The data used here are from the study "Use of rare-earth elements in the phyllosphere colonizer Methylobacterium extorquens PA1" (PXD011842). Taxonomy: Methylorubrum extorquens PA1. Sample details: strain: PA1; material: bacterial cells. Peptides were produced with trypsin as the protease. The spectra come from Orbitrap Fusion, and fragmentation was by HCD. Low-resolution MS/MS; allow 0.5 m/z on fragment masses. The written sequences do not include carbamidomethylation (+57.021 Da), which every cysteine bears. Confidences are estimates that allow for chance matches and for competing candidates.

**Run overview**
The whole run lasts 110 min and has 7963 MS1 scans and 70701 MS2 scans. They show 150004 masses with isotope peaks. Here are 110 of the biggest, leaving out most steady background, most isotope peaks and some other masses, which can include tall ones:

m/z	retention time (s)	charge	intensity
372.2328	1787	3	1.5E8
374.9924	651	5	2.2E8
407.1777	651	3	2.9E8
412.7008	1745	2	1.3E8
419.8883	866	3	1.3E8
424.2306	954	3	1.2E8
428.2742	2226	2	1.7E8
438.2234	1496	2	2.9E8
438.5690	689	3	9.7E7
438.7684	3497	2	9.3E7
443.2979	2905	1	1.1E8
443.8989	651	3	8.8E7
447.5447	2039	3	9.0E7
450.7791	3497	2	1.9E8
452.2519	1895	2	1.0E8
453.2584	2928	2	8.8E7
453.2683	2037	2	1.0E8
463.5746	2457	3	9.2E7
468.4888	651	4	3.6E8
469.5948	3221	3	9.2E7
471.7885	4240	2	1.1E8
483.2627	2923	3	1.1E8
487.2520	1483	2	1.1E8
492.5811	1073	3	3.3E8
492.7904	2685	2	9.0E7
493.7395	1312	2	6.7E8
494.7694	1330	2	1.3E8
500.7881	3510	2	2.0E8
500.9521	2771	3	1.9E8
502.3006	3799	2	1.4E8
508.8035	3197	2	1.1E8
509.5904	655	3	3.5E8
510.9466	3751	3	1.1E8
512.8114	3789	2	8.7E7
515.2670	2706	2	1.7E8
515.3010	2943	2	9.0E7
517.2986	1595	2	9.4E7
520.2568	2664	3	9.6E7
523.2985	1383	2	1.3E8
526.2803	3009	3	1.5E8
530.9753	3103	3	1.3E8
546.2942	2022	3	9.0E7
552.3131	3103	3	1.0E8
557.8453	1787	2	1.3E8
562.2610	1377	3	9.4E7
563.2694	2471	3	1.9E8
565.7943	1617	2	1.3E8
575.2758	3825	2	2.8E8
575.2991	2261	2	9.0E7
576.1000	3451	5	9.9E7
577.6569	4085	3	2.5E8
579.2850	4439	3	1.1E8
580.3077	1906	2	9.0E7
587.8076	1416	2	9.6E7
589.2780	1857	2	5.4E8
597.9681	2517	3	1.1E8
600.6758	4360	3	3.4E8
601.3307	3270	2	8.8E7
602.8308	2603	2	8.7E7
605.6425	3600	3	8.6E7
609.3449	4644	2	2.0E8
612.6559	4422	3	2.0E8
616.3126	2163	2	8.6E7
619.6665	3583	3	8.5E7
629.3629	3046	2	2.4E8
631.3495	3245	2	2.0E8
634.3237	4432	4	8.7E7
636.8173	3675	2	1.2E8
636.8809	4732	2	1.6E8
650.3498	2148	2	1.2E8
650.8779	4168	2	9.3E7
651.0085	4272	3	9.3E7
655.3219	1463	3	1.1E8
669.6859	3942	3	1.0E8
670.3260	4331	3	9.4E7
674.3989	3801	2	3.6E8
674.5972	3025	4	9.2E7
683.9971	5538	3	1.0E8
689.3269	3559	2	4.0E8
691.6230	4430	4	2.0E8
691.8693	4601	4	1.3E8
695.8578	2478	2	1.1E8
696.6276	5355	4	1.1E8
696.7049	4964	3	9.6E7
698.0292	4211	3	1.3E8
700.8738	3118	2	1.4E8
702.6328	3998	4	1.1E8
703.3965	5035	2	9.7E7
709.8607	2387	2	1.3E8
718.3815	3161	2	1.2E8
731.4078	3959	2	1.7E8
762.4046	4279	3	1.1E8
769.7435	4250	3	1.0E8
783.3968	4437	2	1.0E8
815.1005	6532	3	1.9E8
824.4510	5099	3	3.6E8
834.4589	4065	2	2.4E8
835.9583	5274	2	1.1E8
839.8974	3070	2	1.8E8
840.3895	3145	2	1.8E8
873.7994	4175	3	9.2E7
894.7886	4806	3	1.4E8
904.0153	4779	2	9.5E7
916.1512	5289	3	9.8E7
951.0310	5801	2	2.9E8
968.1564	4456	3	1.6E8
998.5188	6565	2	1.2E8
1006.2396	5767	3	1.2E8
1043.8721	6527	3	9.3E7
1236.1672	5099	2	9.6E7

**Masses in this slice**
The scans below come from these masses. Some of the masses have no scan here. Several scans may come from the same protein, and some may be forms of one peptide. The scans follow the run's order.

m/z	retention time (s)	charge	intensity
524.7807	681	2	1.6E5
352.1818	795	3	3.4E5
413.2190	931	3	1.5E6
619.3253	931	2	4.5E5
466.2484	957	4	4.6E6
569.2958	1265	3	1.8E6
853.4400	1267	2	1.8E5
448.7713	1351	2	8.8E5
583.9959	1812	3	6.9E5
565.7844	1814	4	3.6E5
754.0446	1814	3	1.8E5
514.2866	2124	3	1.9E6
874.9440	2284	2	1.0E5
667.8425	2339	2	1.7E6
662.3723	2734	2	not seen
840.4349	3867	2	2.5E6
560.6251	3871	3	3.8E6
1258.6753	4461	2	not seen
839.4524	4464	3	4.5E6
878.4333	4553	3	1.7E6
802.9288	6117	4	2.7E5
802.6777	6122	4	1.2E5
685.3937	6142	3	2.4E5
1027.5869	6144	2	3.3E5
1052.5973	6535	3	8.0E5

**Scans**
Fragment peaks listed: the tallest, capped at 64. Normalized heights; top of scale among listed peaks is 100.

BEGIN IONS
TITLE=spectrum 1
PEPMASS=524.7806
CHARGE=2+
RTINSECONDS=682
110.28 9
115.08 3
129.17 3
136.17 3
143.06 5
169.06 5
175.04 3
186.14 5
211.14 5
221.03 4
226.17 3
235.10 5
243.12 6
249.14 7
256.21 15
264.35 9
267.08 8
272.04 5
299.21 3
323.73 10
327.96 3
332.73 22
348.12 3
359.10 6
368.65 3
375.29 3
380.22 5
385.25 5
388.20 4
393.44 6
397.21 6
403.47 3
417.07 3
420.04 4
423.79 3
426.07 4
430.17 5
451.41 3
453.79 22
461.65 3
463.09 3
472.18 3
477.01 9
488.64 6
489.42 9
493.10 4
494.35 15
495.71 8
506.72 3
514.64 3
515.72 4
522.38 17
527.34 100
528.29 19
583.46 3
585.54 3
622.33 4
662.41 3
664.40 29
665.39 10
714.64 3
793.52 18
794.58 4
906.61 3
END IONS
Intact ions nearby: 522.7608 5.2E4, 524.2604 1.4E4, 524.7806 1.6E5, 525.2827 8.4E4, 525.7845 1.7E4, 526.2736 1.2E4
Peak assignments: 527.34 -> y5, 264.35 -> y5^2, 664.40 -> y6 +H, 332.73 -> y6^2, 793.52 -> y7 +E, 397.21 -> y7^2, 906.61 -> y8 +I, 453.79 -> y8^2, 489.42 -> y9^2 +A, 143.06 -> b2 +AA, 256.21 -> b3 +I, 385.25 -> b4 +E, 522.38 -> b5 +H, 323.73 -> y6-H2O^2, 115.08 -> a2, 494.35 -> a5, 662.41 -> a7, 110.28 -> imm H, 528.29 -> y5+i, 665.39 -> y6+i, 794.58 -> y7+i
Ranked matches:
1) AAIEHPASPR, 99%
From: AAA family ATPase (BK022_25180, A0A1S1P0Q3, Methylorubrum extorquens)

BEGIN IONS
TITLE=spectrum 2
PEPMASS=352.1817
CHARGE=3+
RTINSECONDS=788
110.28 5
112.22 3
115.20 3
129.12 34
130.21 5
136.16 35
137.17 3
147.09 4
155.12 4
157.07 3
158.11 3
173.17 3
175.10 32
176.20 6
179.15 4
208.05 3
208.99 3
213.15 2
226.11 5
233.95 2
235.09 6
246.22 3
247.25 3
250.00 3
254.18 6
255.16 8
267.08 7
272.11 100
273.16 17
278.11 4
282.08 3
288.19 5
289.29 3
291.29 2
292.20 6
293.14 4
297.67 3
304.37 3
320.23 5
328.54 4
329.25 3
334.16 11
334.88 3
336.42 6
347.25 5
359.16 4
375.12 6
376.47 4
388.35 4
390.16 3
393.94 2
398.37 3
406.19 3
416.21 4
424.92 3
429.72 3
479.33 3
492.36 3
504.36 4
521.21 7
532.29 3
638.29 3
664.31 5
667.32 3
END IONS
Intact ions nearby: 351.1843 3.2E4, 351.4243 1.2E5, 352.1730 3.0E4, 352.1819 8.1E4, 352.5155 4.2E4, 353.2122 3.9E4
Peak assignments: none made
Ranked matches: unidentified

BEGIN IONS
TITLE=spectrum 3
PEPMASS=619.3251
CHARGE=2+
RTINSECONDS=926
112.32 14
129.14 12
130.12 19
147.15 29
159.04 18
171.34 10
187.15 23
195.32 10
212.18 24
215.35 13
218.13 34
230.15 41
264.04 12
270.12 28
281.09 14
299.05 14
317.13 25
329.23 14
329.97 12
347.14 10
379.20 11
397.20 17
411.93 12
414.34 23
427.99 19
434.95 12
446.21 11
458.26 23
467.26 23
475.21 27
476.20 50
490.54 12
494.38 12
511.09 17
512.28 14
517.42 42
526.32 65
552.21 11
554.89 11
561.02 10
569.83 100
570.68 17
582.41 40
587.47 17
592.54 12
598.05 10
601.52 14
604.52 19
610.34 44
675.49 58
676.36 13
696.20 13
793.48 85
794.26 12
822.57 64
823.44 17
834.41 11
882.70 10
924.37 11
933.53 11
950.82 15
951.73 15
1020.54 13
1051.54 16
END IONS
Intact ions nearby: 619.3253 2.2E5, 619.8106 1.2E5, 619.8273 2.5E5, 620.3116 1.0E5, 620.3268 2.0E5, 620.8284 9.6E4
Peak assignments: 147.15 -> y1 +K, 218.13 -> y2 +A, 347.14 -> y3 +E, 475.21 -> y4 +K, 604.52 -> y5 +E, 675.49 -> y6 +A, 822.57 -> y7 +F, 411.93 -> y7^2, 476.20 -> y8^2 +Q, 1051.54 -> y9 +T, 526.32 -> y9^2, 569.83 -> y10^2 +S, 187.15 -> b2 +VS, 1020.54 -> b9, 129.14 -> y1-H2O, 130.12 -> y1-NH3, 458.26 -> y4-NH3, 933.53 -> y8-NH3, 270.12 -> b3-H2O, 159.04 -> a2, 329.23 -> y3-H2O or y6-H2O^2, 610.34 -> precursor-H2O^2, 676.36 -> y6+i, 823.44 -> y7+i
Ranked matches:
1) VSTQFAEKEAK, 99%
From: Uncharacterized protein (TK0001_5286, A0A2N9AX07, Methylorubrum extorquens)

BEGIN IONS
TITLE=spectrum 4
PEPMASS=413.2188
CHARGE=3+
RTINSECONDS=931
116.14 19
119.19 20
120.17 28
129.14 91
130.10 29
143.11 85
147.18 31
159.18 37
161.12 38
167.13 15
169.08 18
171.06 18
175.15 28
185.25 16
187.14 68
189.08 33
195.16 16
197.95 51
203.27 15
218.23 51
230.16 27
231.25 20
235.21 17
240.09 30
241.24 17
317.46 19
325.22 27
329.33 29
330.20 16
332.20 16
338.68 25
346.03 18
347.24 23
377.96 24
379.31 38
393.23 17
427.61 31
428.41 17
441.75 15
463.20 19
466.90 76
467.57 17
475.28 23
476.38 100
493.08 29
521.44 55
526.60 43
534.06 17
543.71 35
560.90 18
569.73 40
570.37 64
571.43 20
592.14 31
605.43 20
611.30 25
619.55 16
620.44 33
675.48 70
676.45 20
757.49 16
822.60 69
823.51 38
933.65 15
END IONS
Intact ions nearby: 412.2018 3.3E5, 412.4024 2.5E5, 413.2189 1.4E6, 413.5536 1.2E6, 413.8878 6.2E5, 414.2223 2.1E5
The same neutral mass as scan 3, in a different charge state and at about the same time. Shared peaks include that scan's y1, y2, y3, y4, y6, y7, y9^2 and y10^2.
Peak assignments: 147.18 -> y1 +K, 218.23 -> y2 +A, 347.24 -> y3 +E, 475.28 -> y4 +K, 675.48 -> y6 +AE, 822.60 -> y7 +F, 526.60 -> y9^2 +TQ, 569.73 -> y10^2 +S, 187.14 -> b2 +VS, 129.14 -> y1-H2O, 560.90 -> y10-H2O^2, 159.18 -> a2, 329.33 -> y6-H2O^2 or y3-H2O, 120.17 -> imm F, 676.45 -> y6+i, 823.51 -> y7+i
Ranked matches:
1) VSTQFAEKEAK, 99%
From: Uncharacterized protein (TK0001_5286, A0A2N9AX07, Methylorubrum extorquens)

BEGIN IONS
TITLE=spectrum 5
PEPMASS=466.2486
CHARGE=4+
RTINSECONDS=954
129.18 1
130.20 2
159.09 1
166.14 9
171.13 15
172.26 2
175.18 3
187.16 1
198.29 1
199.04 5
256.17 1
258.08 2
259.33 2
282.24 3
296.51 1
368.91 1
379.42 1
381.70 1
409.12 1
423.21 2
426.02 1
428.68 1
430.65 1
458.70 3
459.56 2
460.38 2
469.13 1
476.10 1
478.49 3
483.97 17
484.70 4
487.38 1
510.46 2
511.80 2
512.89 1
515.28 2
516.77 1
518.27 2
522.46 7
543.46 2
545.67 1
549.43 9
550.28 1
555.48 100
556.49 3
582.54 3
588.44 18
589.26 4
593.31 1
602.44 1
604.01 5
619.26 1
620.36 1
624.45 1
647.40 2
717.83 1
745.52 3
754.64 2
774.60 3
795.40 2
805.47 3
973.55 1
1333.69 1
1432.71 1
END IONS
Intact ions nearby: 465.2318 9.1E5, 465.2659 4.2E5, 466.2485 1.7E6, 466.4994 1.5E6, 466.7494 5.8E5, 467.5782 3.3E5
Peak assignments: 175.18 -> y1 +R, 166.14 -> y2^2 +R, 511.80 -> y9^2, 555.48 -> y10^2 +S, 604.01 -> y11^2 +P, 647.40 -> y12^2 +S, 483.97 -> y13^3 +R, 522.46 -> y14^3 +D, 588.44 -> y16^3 +VV, 199.04 -> b2 +VV, 549.43 -> y15-H2O^3, 171.13 -> a2
Ranked matches:
1) VVVDRSPSSSSTTVERR, 99%
From: Secreted protein (KEC54_17130, A0AAX3WBC0, Methylorubrum extorquens)

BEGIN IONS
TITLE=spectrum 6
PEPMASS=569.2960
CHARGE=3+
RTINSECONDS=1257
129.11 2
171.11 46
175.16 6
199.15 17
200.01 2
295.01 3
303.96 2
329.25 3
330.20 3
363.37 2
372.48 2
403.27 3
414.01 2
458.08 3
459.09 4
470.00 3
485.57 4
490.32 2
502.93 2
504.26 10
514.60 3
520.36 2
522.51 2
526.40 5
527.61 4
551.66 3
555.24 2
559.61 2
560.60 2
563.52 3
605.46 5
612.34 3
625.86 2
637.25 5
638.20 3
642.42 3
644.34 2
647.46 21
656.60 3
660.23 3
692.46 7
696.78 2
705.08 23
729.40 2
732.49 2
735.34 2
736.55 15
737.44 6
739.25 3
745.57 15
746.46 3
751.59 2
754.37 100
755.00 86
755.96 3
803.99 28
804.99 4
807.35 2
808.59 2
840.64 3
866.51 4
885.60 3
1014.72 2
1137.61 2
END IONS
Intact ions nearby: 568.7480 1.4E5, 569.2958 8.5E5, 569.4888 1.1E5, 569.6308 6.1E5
Peak assignments: 175.16 -> y1 +R, 403.27 -> y3 +VE, 504.26 -> y4 +T, 605.46 -> y5 +T, 692.46 -> y6 +S, 866.51 -> y8 +SS, 1137.61 -> y11 +SPS, 647.46 -> y12^2 +R, 705.08 -> y13^2 +D, 754.37 -> y14^2 +V, 803.99 -> y15^2 +V, 199.15 -> b2 +VV, 656.60 -> b6, 840.64 -> b8 +PS, 1014.72 -> b10 +SS, 745.57 -> y14-H2O^2, 736.55 -> b7-NH3, 171.11 -> a2, 737.44 -> b7-NH3+i
Ranked matches:
1) VVVDRSPSSSSTTVER, 99%
From: Secreted protein (KEC54_17130, A0AAX3WBC0, Methylorubrum extorquens)

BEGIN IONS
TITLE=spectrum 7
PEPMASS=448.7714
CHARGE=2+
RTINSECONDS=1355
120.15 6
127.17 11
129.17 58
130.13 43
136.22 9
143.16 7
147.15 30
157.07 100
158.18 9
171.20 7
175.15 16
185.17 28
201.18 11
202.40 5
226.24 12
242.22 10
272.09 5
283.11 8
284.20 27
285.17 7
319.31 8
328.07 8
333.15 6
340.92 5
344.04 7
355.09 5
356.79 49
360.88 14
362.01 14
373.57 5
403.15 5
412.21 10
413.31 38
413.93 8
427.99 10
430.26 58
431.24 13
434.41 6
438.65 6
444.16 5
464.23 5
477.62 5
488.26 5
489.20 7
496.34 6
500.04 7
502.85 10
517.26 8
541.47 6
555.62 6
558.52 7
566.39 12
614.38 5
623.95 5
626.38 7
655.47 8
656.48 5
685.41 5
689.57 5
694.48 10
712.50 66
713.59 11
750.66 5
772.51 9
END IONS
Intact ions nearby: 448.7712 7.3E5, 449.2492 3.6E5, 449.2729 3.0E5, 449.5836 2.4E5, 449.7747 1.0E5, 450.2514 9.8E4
Peak assignments: 147.15 -> y1 +K, 333.15 -> y2 +W, 430.26 -> y3 +P, 558.52 -> y4 +K, 655.47 -> y5 +P, 712.50 -> y6 +G, 356.79 -> y6^2, 413.31 -> y7^2 +L, 185.17 -> b2 +AL, 242.22 -> b3 +G, 129.17 -> y1-H2O, 412.21 -> y3-H2O, 694.48 -> y6-H2O, 157.07 -> a2, 431.24 -> y3+i, 713.59 -> y6+i
Ranked matches:
1) ALGPKPWK, 99%
From: Glycine--tRNA ligase alpha subunit (glyQ, A0AAX3WA08, Methylorubrum extorquens)

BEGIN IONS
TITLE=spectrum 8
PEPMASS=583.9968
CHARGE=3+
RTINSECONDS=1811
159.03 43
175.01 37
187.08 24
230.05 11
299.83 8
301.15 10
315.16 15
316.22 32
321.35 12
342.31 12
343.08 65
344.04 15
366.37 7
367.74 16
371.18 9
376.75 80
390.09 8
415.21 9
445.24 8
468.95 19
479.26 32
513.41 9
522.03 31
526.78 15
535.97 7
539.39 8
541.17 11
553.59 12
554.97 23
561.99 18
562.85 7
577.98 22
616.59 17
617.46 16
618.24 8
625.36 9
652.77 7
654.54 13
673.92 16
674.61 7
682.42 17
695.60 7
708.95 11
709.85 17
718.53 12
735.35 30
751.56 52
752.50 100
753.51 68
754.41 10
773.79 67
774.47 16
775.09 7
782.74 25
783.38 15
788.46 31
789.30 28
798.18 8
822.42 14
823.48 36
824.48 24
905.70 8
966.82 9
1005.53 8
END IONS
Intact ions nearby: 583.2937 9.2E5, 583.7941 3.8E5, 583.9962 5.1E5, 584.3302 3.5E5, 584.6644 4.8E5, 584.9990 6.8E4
Peak assignments: 175.01 -> y1 +R, 682.42 -> y13^2, 479.26 -> y14^3 +A, 782.74 -> y15^2 +E, 522.03 -> y15^3, 187.08 -> b2 +SV, 316.22 -> b3 +E, 554.97 -> b12^2, 652.77 -> b14^2 +PV, 788.46 -> b16^2 +RD, 625.36 -> y5-NH3, 1005.53 -> y10-H2O, 159.03 -> a2
Ranked matches:
1) SVEALARPAAAAPVRDR, 50%
From: AAA family ATPase (BK022_25180, A0A1S1P0Q3, Methylorubrum extorquens), if the peptide is right

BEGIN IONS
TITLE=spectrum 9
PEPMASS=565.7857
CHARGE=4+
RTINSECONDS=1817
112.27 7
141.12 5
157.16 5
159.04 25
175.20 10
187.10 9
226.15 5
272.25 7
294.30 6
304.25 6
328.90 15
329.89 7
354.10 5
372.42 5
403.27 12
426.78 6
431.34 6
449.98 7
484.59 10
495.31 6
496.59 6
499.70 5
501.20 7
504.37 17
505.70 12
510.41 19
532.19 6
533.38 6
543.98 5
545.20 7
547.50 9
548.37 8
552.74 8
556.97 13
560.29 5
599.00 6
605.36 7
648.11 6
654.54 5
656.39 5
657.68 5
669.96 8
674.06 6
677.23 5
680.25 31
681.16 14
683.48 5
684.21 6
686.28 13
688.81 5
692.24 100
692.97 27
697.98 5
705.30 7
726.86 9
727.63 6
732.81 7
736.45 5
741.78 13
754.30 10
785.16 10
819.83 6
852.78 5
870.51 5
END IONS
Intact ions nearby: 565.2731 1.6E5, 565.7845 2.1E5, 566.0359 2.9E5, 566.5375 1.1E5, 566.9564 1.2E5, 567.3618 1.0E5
Relative to scan 6, this peptide measures about 554.25 Da heavier. Recurring here: that scan's y1, y3, y4, y5 and y14^2.
Peak assignments: 175.20 -> y1 +R, 304.25 -> y2 +E, 403.27 -> y3 +V, 504.37 -> y4 +T, 605.36 -> y5 +T, 754.30 -> y14^2, 187.10 -> b2 +DA, 426.78 -> b8^2, 484.59 -> b9^2 +D, 697.98 -> b13^2, 741.78 -> b14^2 +S, 785.16 -> b15^2 +S, 552.74 -> b16^3 +S, 157.16 -> y1-H2O, 159.04 -> a2, 692.24 -> y6 or y19^3
Ranked matches:
1) DAPDRVVVDRSPSSSSTTVER, 99%
From: Secreted protein (KEC54_17130, A0AAX3WBC0, Methylorubrum extorquens)

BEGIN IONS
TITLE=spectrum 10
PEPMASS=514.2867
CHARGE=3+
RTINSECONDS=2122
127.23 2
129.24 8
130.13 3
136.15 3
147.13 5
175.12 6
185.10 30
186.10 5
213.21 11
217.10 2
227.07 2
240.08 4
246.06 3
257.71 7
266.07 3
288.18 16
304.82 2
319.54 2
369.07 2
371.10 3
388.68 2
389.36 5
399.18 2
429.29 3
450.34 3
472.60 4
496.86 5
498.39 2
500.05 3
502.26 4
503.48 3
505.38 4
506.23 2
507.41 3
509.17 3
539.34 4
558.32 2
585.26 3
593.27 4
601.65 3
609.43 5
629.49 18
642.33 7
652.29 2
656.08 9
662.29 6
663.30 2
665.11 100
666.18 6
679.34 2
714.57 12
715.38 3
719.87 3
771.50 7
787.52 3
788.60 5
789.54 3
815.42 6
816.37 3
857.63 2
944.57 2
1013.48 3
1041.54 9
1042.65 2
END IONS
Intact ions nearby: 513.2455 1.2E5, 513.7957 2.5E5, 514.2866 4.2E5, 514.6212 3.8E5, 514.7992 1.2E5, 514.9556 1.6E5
Peak assignments: 175.12 -> y1 +R, 288.18 -> y2 +L, 585.26 -> y5 +APE, 771.50 -> y7 +SV, 629.49 -> y12^2, 665.11 -> y13^2 +A, 714.57 -> y14^2 +V, 213.21 -> b2 +LV, 429.29 -> b9^2, 656.08 -> y13-H2O^2, 185.10 -> a2
Ranked matches:
1) LVAGTRGDSVAPELR, 99%
From: AAA family ATPase (BK022_25180, A0A1S1P0Q3, Methylorubrum extorquens)

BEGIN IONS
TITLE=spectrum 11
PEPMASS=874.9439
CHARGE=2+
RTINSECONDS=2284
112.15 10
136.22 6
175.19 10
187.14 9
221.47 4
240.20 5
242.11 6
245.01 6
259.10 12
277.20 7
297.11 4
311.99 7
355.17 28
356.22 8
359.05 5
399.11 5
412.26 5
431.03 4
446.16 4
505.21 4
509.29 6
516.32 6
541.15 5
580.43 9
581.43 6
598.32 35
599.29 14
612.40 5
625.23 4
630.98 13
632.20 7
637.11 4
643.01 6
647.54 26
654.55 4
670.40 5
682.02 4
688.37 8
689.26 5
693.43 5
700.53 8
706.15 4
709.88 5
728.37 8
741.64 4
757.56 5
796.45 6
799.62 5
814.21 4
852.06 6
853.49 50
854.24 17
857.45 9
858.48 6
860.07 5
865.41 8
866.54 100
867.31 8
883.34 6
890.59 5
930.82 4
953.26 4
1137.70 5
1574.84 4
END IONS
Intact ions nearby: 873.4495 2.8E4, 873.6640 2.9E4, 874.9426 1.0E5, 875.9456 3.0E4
Peak assignments: 175.19 -> y1 +R, 1137.70 -> y11, 647.54 -> y12^2 +R, 242.11 -> b2 +[Carbamyl]-VV, 612.40 -> b5 +VDR, 796.45 -> b7 +SP, 883.34 -> b8 +S, 1574.84 -> b15, 865.41 -> b8-H2O
Ranked matches:
1) [Carbamyl]-VVVDRSPSSSSTTVER, 35%
From: Secreted protein (KEC54_17130, A0AAX3WBC0, Methylorubrum extorquens), if the peptide is right

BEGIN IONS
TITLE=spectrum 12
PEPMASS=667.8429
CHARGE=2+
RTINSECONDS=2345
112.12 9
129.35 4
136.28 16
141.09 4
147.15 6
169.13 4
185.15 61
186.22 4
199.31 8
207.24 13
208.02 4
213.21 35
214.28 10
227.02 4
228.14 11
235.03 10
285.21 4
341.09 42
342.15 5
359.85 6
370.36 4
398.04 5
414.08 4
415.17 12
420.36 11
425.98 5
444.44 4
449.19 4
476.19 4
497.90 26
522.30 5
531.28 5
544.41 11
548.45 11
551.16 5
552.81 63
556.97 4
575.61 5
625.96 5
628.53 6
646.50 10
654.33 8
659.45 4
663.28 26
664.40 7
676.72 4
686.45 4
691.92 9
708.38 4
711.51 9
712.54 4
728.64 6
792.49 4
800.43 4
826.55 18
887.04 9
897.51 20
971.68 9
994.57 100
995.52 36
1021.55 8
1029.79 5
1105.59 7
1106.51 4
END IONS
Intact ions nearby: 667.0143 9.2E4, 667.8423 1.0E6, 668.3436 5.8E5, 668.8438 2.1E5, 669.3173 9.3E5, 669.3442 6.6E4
Peak assignments: 147.15 -> y1 +K, 548.45 -> y4 +QCI, 663.28 -> y5 +D, 826.55 -> y6 +Y, 897.51 -> y7 +A, 994.57 -> y8 +P, 497.90 -> y8^2, 213.21 -> b2 +IV, 341.09 -> b3 +Q, 531.28 -> y4-NH3, 646.50 -> y5-NH3, 1105.59 -> y9-NH3, 552.81 -> y9-H2O^2, 654.33 -> b6-H2O, 185.15 -> a2, 420.36 -> y3 or b4-H2O, 136.28 -> imm Y, 664.40 -> y5+i, 995.52 -> y8+i, 1106.51 -> y9-NH3+i
Ranked matches:
1) IVQPAYDQCIK, 99%
From: Glycine--tRNA ligase alpha subunit (glyQ, A0AAX3WA08, Methylorubrum extorquens)

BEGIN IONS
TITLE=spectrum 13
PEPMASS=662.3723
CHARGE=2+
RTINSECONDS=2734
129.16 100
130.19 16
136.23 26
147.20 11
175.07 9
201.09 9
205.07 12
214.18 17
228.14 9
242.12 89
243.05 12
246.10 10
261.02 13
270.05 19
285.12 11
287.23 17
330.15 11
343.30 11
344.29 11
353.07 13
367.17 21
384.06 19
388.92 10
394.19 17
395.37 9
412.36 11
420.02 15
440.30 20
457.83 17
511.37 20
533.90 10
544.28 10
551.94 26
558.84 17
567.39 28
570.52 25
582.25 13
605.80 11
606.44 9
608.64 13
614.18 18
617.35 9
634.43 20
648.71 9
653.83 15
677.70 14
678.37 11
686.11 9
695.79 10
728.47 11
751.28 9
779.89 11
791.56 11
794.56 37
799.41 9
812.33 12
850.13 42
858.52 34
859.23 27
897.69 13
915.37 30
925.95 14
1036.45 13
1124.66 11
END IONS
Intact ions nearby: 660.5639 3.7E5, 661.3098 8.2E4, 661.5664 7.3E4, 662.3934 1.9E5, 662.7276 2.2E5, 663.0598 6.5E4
Peak assignments: 175.07 -> y1 +R, 728.47 -> y7, 799.41 -> y8 +A, 242.12 -> b2 +QI, 412.36 -> b4 +GI, 394.19 -> b4-H2O, 214.18 -> a2
Ranked matches:
1) QIGIIAGTPPSNR, 99%
From: MxaJ homolog (mxaJ', P71511, Methylorubrum extorquens)

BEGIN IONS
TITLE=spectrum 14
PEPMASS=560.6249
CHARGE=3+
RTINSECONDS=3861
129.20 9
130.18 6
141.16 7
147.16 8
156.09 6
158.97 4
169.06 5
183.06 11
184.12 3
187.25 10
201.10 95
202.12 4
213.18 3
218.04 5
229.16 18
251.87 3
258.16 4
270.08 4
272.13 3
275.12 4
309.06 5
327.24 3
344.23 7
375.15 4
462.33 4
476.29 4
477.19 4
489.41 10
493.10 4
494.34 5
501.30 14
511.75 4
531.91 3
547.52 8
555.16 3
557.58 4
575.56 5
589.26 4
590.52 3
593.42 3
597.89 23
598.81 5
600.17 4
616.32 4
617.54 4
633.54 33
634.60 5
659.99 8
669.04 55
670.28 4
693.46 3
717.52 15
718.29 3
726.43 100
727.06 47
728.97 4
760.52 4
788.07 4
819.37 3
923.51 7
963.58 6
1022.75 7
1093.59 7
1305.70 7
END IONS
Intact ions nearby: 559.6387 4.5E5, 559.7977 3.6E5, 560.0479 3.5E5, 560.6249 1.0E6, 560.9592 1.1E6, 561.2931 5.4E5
Peak assignments: 147.16 -> y1 +K, 275.12 -> y3 +GA, 489.41 -> y5 +TL, 760.52 -> y7 +RD, 923.51 -> y8 +Y, 462.33 -> y8^2, 1022.75 -> y9 +V, 511.75 -> y9^2, 1093.59 -> y10 +A, 547.52 -> y10^2, 597.89 -> y11^2 +T, 633.54 -> y12^2 +A, 669.04 -> y13^2 +A, 726.43 -> y14^2 +D, 229.16 -> b2 +DL, 344.23 -> b3 +D, 129.20 -> y1-H2O, 258.16 -> y3-NH3, 717.52 -> y14-H2O^2, 201.10 -> a2
Ranked matches:
1) DLDAATAVYRDTLGAK, 99%
From: methylmalonyl-CoA epimerase (epm, Q84FV9, Methylorubrum extorquens)

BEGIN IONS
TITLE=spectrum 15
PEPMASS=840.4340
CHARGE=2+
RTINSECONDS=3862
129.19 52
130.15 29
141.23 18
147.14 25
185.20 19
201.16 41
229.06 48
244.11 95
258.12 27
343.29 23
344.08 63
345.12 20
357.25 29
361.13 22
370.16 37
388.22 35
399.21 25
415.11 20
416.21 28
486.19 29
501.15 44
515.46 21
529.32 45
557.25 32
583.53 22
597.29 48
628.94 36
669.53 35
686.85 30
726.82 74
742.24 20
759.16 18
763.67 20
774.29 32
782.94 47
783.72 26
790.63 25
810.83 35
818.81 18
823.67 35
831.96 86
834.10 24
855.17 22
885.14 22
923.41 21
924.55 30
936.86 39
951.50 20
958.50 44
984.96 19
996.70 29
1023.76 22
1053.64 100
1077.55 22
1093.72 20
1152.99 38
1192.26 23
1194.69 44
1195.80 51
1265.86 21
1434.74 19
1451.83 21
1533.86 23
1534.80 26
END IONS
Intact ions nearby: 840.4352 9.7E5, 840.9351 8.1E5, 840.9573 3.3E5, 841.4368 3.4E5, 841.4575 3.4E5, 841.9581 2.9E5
The same neutral mass as scan 14, in a different charge state and at about the same time. Recurring here: scan 14's b2, b3, y1, y8, y10 and y14^2.
Peak assignments: 147.14 -> y1 +K, 388.22 -> y4 +LGA, 923.41 -> y8, 1093.72 -> y10 +AV, 1194.69 -> y11 +T, 1265.86 -> y12 +A, 1451.83 -> y14 +DA, 726.82 -> y14^2, 782.94 -> y15^2 +L, 229.06 -> b2 +DL, 344.08 -> b3 +D, 415.11 -> b4 +A, 486.19 -> b5 +A, 1533.86 -> b15, 258.12 -> y3-NH3, 370.16 -> y4-H2O, 742.24 -> y7-H2O, 201.16 -> a2, 1434.74 -> y14-NH3 or a14, 1534.80 -> b15+i
Ranked matches:
1) DLDAATAVYRDTLGAK, 99%
From: methylmalonyl-CoA epimerase (epm, Q84FV9, Methylorubrum extorquens)

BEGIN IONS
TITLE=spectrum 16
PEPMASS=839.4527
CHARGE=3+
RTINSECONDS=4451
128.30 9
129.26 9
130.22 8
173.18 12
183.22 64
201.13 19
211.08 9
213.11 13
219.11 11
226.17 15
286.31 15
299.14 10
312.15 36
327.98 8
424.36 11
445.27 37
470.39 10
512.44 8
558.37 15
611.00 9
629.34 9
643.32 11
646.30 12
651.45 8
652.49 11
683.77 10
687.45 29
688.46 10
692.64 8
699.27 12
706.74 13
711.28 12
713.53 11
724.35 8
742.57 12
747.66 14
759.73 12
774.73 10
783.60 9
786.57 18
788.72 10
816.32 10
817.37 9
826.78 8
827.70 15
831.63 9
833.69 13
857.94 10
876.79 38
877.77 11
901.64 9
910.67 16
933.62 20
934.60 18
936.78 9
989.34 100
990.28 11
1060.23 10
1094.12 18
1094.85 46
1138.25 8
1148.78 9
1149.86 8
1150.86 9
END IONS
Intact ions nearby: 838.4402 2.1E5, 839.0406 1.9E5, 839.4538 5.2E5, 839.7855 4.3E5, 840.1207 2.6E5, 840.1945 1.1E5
Peak assignments: 445.27 -> y4, 558.37 -> y5 +L, 687.45 -> y6 +E, 786.57 -> y7 +V, 933.62 -> y8 +F, 876.79 -> y16^2, 989.34 -> y18^2 +PQ, 1094.12 -> y20^2 +PL, 201.13 -> b2 +VT, 183.22 -> b2-H2O, 312.15 -> b3-H2O, 783.60 -> b15-H2O^2, 173.18 -> a2, 833.69 -> precursor-H2O^3, 688.46 -> y6+i
Ranked matches:
1) VTEPLPQPEHGVTVVFVELPNSK, 99%
From: methylmalonyl-CoA epimerase (epm, Q84FV9, Methylorubrum extorquens)

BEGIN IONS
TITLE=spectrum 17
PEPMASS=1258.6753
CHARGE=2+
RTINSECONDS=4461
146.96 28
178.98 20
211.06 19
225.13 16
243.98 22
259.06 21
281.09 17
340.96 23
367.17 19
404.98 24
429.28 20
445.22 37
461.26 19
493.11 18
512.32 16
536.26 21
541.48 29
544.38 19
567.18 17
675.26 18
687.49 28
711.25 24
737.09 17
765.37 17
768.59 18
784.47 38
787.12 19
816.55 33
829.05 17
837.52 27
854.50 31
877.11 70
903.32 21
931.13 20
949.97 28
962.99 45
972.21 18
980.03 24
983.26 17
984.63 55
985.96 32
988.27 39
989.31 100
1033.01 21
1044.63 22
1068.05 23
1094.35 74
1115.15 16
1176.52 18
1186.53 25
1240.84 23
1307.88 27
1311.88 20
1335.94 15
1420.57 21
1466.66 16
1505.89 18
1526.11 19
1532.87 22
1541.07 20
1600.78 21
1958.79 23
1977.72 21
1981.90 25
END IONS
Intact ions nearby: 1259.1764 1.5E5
The same neutral mass as scan 16, at another charge and at about the same time. Shared peaks include scan 16's y4, y6, y18^2 and y20^2.
Peak assignments: 146.96 -> y1 +K, 445.22 -> y4 +PNS, 687.49 -> y6 +EL, 989.31 -> y18^2, 1094.35 -> y20^2 +PL, 765.37 -> b7, 1958.79 -> b18, 1466.66 -> b14-H2O, 512.32 -> a5, 980.03 -> b18^2 or y18-H2O^2
Ranked matches:
1) VTEPLPQPEHGVTVVFVELPNSK, 90%
From: methylmalonyl-CoA epimerase (epm, Q84FV9, Methylorubrum extorquens)

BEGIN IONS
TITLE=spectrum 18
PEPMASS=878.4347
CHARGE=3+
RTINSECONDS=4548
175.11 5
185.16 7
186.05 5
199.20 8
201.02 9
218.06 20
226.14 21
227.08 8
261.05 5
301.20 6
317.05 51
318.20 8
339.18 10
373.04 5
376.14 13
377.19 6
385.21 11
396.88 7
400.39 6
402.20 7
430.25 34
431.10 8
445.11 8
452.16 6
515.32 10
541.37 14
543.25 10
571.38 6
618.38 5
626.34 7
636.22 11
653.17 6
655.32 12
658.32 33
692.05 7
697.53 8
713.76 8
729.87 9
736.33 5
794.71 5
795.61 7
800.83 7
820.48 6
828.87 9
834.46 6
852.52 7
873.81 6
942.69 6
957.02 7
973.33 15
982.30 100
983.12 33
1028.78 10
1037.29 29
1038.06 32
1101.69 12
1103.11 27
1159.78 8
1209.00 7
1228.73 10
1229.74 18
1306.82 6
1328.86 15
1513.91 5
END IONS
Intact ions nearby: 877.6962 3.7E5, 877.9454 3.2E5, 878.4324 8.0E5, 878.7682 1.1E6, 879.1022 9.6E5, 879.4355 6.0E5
Peak assignments: 175.11 -> y1 +R, 658.32 -> y6, 1228.73 -> y12, 982.30 -> y18^2, 218.06 -> b2 +GC, 317.05 -> b3 +V, 430.25 -> b4 +I, 543.25 -> b5 +L, 201.02 -> b2-NH3, 402.20 -> a4, 515.32 -> a5, 655.32 -> y13-H2O^2 or y18^3, 1037.29 -> b19^2 or y19-H2O^2, 431.10 -> b4+i
Ranked matches:
1) GCVILQPYDMEVGAGTFHPATTLR, 99%
From: Glycine--tRNA ligase alpha subunit (glyQ, A0AAX3WA08, Methylorubrum extorquens)

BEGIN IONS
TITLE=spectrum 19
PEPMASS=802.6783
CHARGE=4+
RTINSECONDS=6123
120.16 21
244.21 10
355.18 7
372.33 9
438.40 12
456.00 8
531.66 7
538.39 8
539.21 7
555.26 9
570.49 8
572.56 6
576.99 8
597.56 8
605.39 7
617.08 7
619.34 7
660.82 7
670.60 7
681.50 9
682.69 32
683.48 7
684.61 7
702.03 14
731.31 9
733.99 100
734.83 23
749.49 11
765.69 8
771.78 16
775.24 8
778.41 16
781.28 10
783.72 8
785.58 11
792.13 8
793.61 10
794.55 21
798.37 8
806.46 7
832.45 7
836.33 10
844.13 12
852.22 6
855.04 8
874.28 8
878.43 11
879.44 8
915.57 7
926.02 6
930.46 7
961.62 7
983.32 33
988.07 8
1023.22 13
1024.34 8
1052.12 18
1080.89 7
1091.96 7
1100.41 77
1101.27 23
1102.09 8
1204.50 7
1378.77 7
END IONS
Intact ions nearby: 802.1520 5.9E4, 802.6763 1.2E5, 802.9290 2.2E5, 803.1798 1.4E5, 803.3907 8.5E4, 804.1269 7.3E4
Peak assignments: 456.00 -> y8^2, 1023.22 -> y18^2, 1100.41 -> y20^2 +PG, 733.99 -> y20^3, 771.78 -> y21^3 +L, 372.33 -> b4, 749.49 -> b7 +TFE, 355.18 -> b4-NH3, 731.31 -> b7-H2O, 878.43 -> b8-H2O, 244.21 -> y2 or b2, 682.69 -> y6 or y18^3, 798.37 -> precursor-H2O^4, 120.16 -> imm F
Ranked matches:
1) QDAGTFEFLPGPLFHSLILVDEVNRAPPK, 90%
From: AAA family ATPase (BK022_25180, A0A1S1P0Q3, Methylorubrum extorquens)

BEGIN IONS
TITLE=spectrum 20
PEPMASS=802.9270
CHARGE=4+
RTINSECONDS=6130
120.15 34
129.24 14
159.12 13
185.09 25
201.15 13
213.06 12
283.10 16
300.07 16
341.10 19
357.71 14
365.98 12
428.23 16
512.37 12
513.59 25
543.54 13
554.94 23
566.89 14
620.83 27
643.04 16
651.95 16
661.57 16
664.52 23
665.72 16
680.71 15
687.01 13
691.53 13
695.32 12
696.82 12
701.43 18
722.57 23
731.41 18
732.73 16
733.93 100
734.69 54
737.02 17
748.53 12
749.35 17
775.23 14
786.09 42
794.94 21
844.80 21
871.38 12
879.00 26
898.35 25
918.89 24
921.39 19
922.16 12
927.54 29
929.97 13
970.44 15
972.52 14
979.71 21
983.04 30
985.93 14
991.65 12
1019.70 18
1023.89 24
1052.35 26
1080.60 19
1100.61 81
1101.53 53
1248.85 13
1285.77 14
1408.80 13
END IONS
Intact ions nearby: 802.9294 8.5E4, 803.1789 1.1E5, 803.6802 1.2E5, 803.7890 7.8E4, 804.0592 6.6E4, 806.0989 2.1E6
Peak assignments: none made
Ranked matches: unknown

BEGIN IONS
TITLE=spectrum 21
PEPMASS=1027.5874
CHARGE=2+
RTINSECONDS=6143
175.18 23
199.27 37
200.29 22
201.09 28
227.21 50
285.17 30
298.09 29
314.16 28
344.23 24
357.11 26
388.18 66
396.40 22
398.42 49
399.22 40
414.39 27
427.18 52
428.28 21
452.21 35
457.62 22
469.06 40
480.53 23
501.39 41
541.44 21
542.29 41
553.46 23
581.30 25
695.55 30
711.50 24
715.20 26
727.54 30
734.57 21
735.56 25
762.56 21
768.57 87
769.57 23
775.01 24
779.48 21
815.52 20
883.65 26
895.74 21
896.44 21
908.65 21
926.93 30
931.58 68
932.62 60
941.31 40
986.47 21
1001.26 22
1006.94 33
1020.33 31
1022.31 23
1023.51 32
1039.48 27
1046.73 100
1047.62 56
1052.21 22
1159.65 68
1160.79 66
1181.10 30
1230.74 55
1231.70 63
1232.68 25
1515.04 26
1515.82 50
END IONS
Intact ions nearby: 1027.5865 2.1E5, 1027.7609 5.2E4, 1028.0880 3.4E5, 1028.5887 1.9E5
Peak assignments: 175.18 -> y1 +R, 388.18 -> y4 +AAA, 501.39 -> y5 +I, 768.57 -> y8 +PAV, 931.58 -> y9 +Y, 1046.73 -> y10 +D, 1159.65 -> y11 +L, 1230.74 -> y12 +A, 1515.04 -> y15 +NGL, 227.21 -> b2 +LL, 427.18 -> b4 +AE, 711.50 -> b7 +LNG, 895.74 -> b9 +LA, 199.27 -> a2, 428.28 -> b4+i, 769.57 -> y8+i, 1047.62 -> y10+i
Ranked matches:
1) LLAELNGLALDYPAVIAAAR, 99%
From: 4-diphosphocytidyl-2-C-methyl-D-erythritol kinase (ispE, A9VX42, Methylorubrum extorquens)

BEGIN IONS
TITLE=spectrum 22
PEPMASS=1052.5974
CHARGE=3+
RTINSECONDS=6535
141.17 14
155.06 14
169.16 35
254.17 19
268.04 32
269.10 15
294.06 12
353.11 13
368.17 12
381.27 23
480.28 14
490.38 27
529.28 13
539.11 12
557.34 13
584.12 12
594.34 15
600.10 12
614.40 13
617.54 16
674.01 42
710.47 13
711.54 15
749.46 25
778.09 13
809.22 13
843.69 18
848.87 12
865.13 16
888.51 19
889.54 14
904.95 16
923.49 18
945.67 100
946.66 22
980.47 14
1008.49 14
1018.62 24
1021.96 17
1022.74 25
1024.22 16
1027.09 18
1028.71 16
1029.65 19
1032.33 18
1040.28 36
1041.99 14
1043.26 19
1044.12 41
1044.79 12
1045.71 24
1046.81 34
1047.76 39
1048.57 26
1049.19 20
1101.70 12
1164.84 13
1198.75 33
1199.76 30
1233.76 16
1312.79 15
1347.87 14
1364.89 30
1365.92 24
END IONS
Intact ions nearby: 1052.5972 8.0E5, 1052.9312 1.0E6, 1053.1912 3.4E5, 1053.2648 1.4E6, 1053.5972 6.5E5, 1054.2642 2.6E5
Peak assignments: 490.38 -> y4, 749.46 -> y7 +STA, 945.67 -> y9 +PV, 1044.79 -> y10 +V, 1101.70 -> y11 +G, 1198.75 -> y12 +P, 600.10 -> y12^2, 1312.79 -> y13 +N, 1032.33 -> y21^2, 557.34 -> b6, 614.40 -> b7 +G, 711.54 -> b8 +P, 923.49 -> b10 +VL, 980.47 -> b11 +G, 1364.89 -> b15, 1233.76 -> b14-H2O, 1047.76 -> b23-H2O^2, 1164.84 -> b13 or y24-H2O^2, 1046.81 -> precursor-H2O^3, 946.66 -> y9+i, 1199.76 -> y12+i, 1365.92 -> b15+i
Ranked matches:
1) GAGEEIGPVLGLASLPAVLVNPGVPVSTAPVFK, 99%
From: 4-diphosphocytidyl-2-C-methyl-D-erythritol kinase (ispE, A9VX42, Methylorubrum extorquens)

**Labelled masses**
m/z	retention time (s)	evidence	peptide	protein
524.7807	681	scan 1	AAIEHPASPR	AAA family ATPase (A0A1S1P0Q3)
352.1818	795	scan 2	unknown	-
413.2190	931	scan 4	VSTQFAEKEAK	Uncharacterized protein (A0A2N9AX07)
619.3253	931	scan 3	VSTQFAEKEAK	Uncharacterized protein (A0A2N9AX07)
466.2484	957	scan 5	VVVDRSPSSSSTTVERR	Secreted protein (A0AAX3WBC0)
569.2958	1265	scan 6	VVVDRSPSSSSTTVER	Secreted protein (A0AAX3WBC0)
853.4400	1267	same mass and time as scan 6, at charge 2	VVVDRSPSSSSTTVER	Secreted protein (A0AAX3WBC0)
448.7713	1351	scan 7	ALGPKPWK	glyQ
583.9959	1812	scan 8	SVEALARPAAAAPVRDR (only a guess)	AAA family ATPase (A0A1S1P0Q3), if the peptide is right
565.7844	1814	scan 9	DAPDRVVVDRSPSSSSTTVER	Secreted protein (A0AAX3WBC0)
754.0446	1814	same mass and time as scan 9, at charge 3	DAPDRVVVDRSPSSSSTTVER	Secreted protein (A0AAX3WBC0)
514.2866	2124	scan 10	LVAGTRGDSVAPELR	AAA family ATPase (A0A1S1P0Q3)
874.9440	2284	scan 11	[Carbamyl]-VVVDRSPSSSSTTVER (only a guess)	Secreted protein (A0AAX3WBC0), if the peptide is right
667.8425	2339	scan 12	IVQPAYDQCIK	glyQ
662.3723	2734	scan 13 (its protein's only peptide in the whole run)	QIGIIAGTPPSNR	mxaJ' (rests on one peptide)
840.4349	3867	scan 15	DLDAATAVYRDTLGAK	epm
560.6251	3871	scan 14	DLDAATAVYRDTLGAK	epm
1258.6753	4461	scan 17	VTEPLPQPEHGVTVVFVELPNSK	epm
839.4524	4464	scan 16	VTEPLPQPEHGVTVVFVELPNSK	epm
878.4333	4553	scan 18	GCVILQPYDMEVGAGTFHPATTLR	glyQ
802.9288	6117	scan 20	unknown	-
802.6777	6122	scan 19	QDAGTFEFLPGPLFHSLILVDEVNRAPPK	AAA family ATPase (A0A1S1P0Q3)
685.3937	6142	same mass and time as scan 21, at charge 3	LLAELNGLALDYPAVIAAAR	ispE
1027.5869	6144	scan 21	LLAELNGLALDYPAVIAAAR	ispE
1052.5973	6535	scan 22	GAGEEIGPVLGLASLPAVLVNPGVPVSTAPVFK	ispE

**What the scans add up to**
- Scans 1, 10 and 19: 3 peptides of AAA family ATPase (BK022_25180, A0A1S1P0Q3, Methylorubrum extorquens). These scans cover residues 97-125 and 241-265 of its 330 residues. Scan 8 may belong here too.
- Scans 5, 6 and 9: 3 peptides of Secreted protein (KEC54_17130, A0AAX3WBC0, Methylorubrum extorquens). These scans cover residues 30-51 of its 80 residues. Scan 11 may belong here too.
- Scans 7, 12 and 18: 3 peptides of Glycine--tRNA ligase alpha subunit (glyQ, A0AAX3WA08, Methylorubrum extorquens). These scans cover residues 28-59 and 253-263 of its 312 residues.
- Scans 14, 15, 16 and 17: 2 peptides of methylmalonyl-CoA epimerase (epm, Q84FV9, Methylorubrum extorquens). These scans cover residues 14-52 of its 134 residues.
- Scans 21 and 22: 2 peptides of 4-diphosphocytidyl-2-C-methyl-D-erythritol kinase (ispE, A9VX42, Methylorubrum extorquens). These scans cover residues 115-134 and 153-185 of its 291 residues.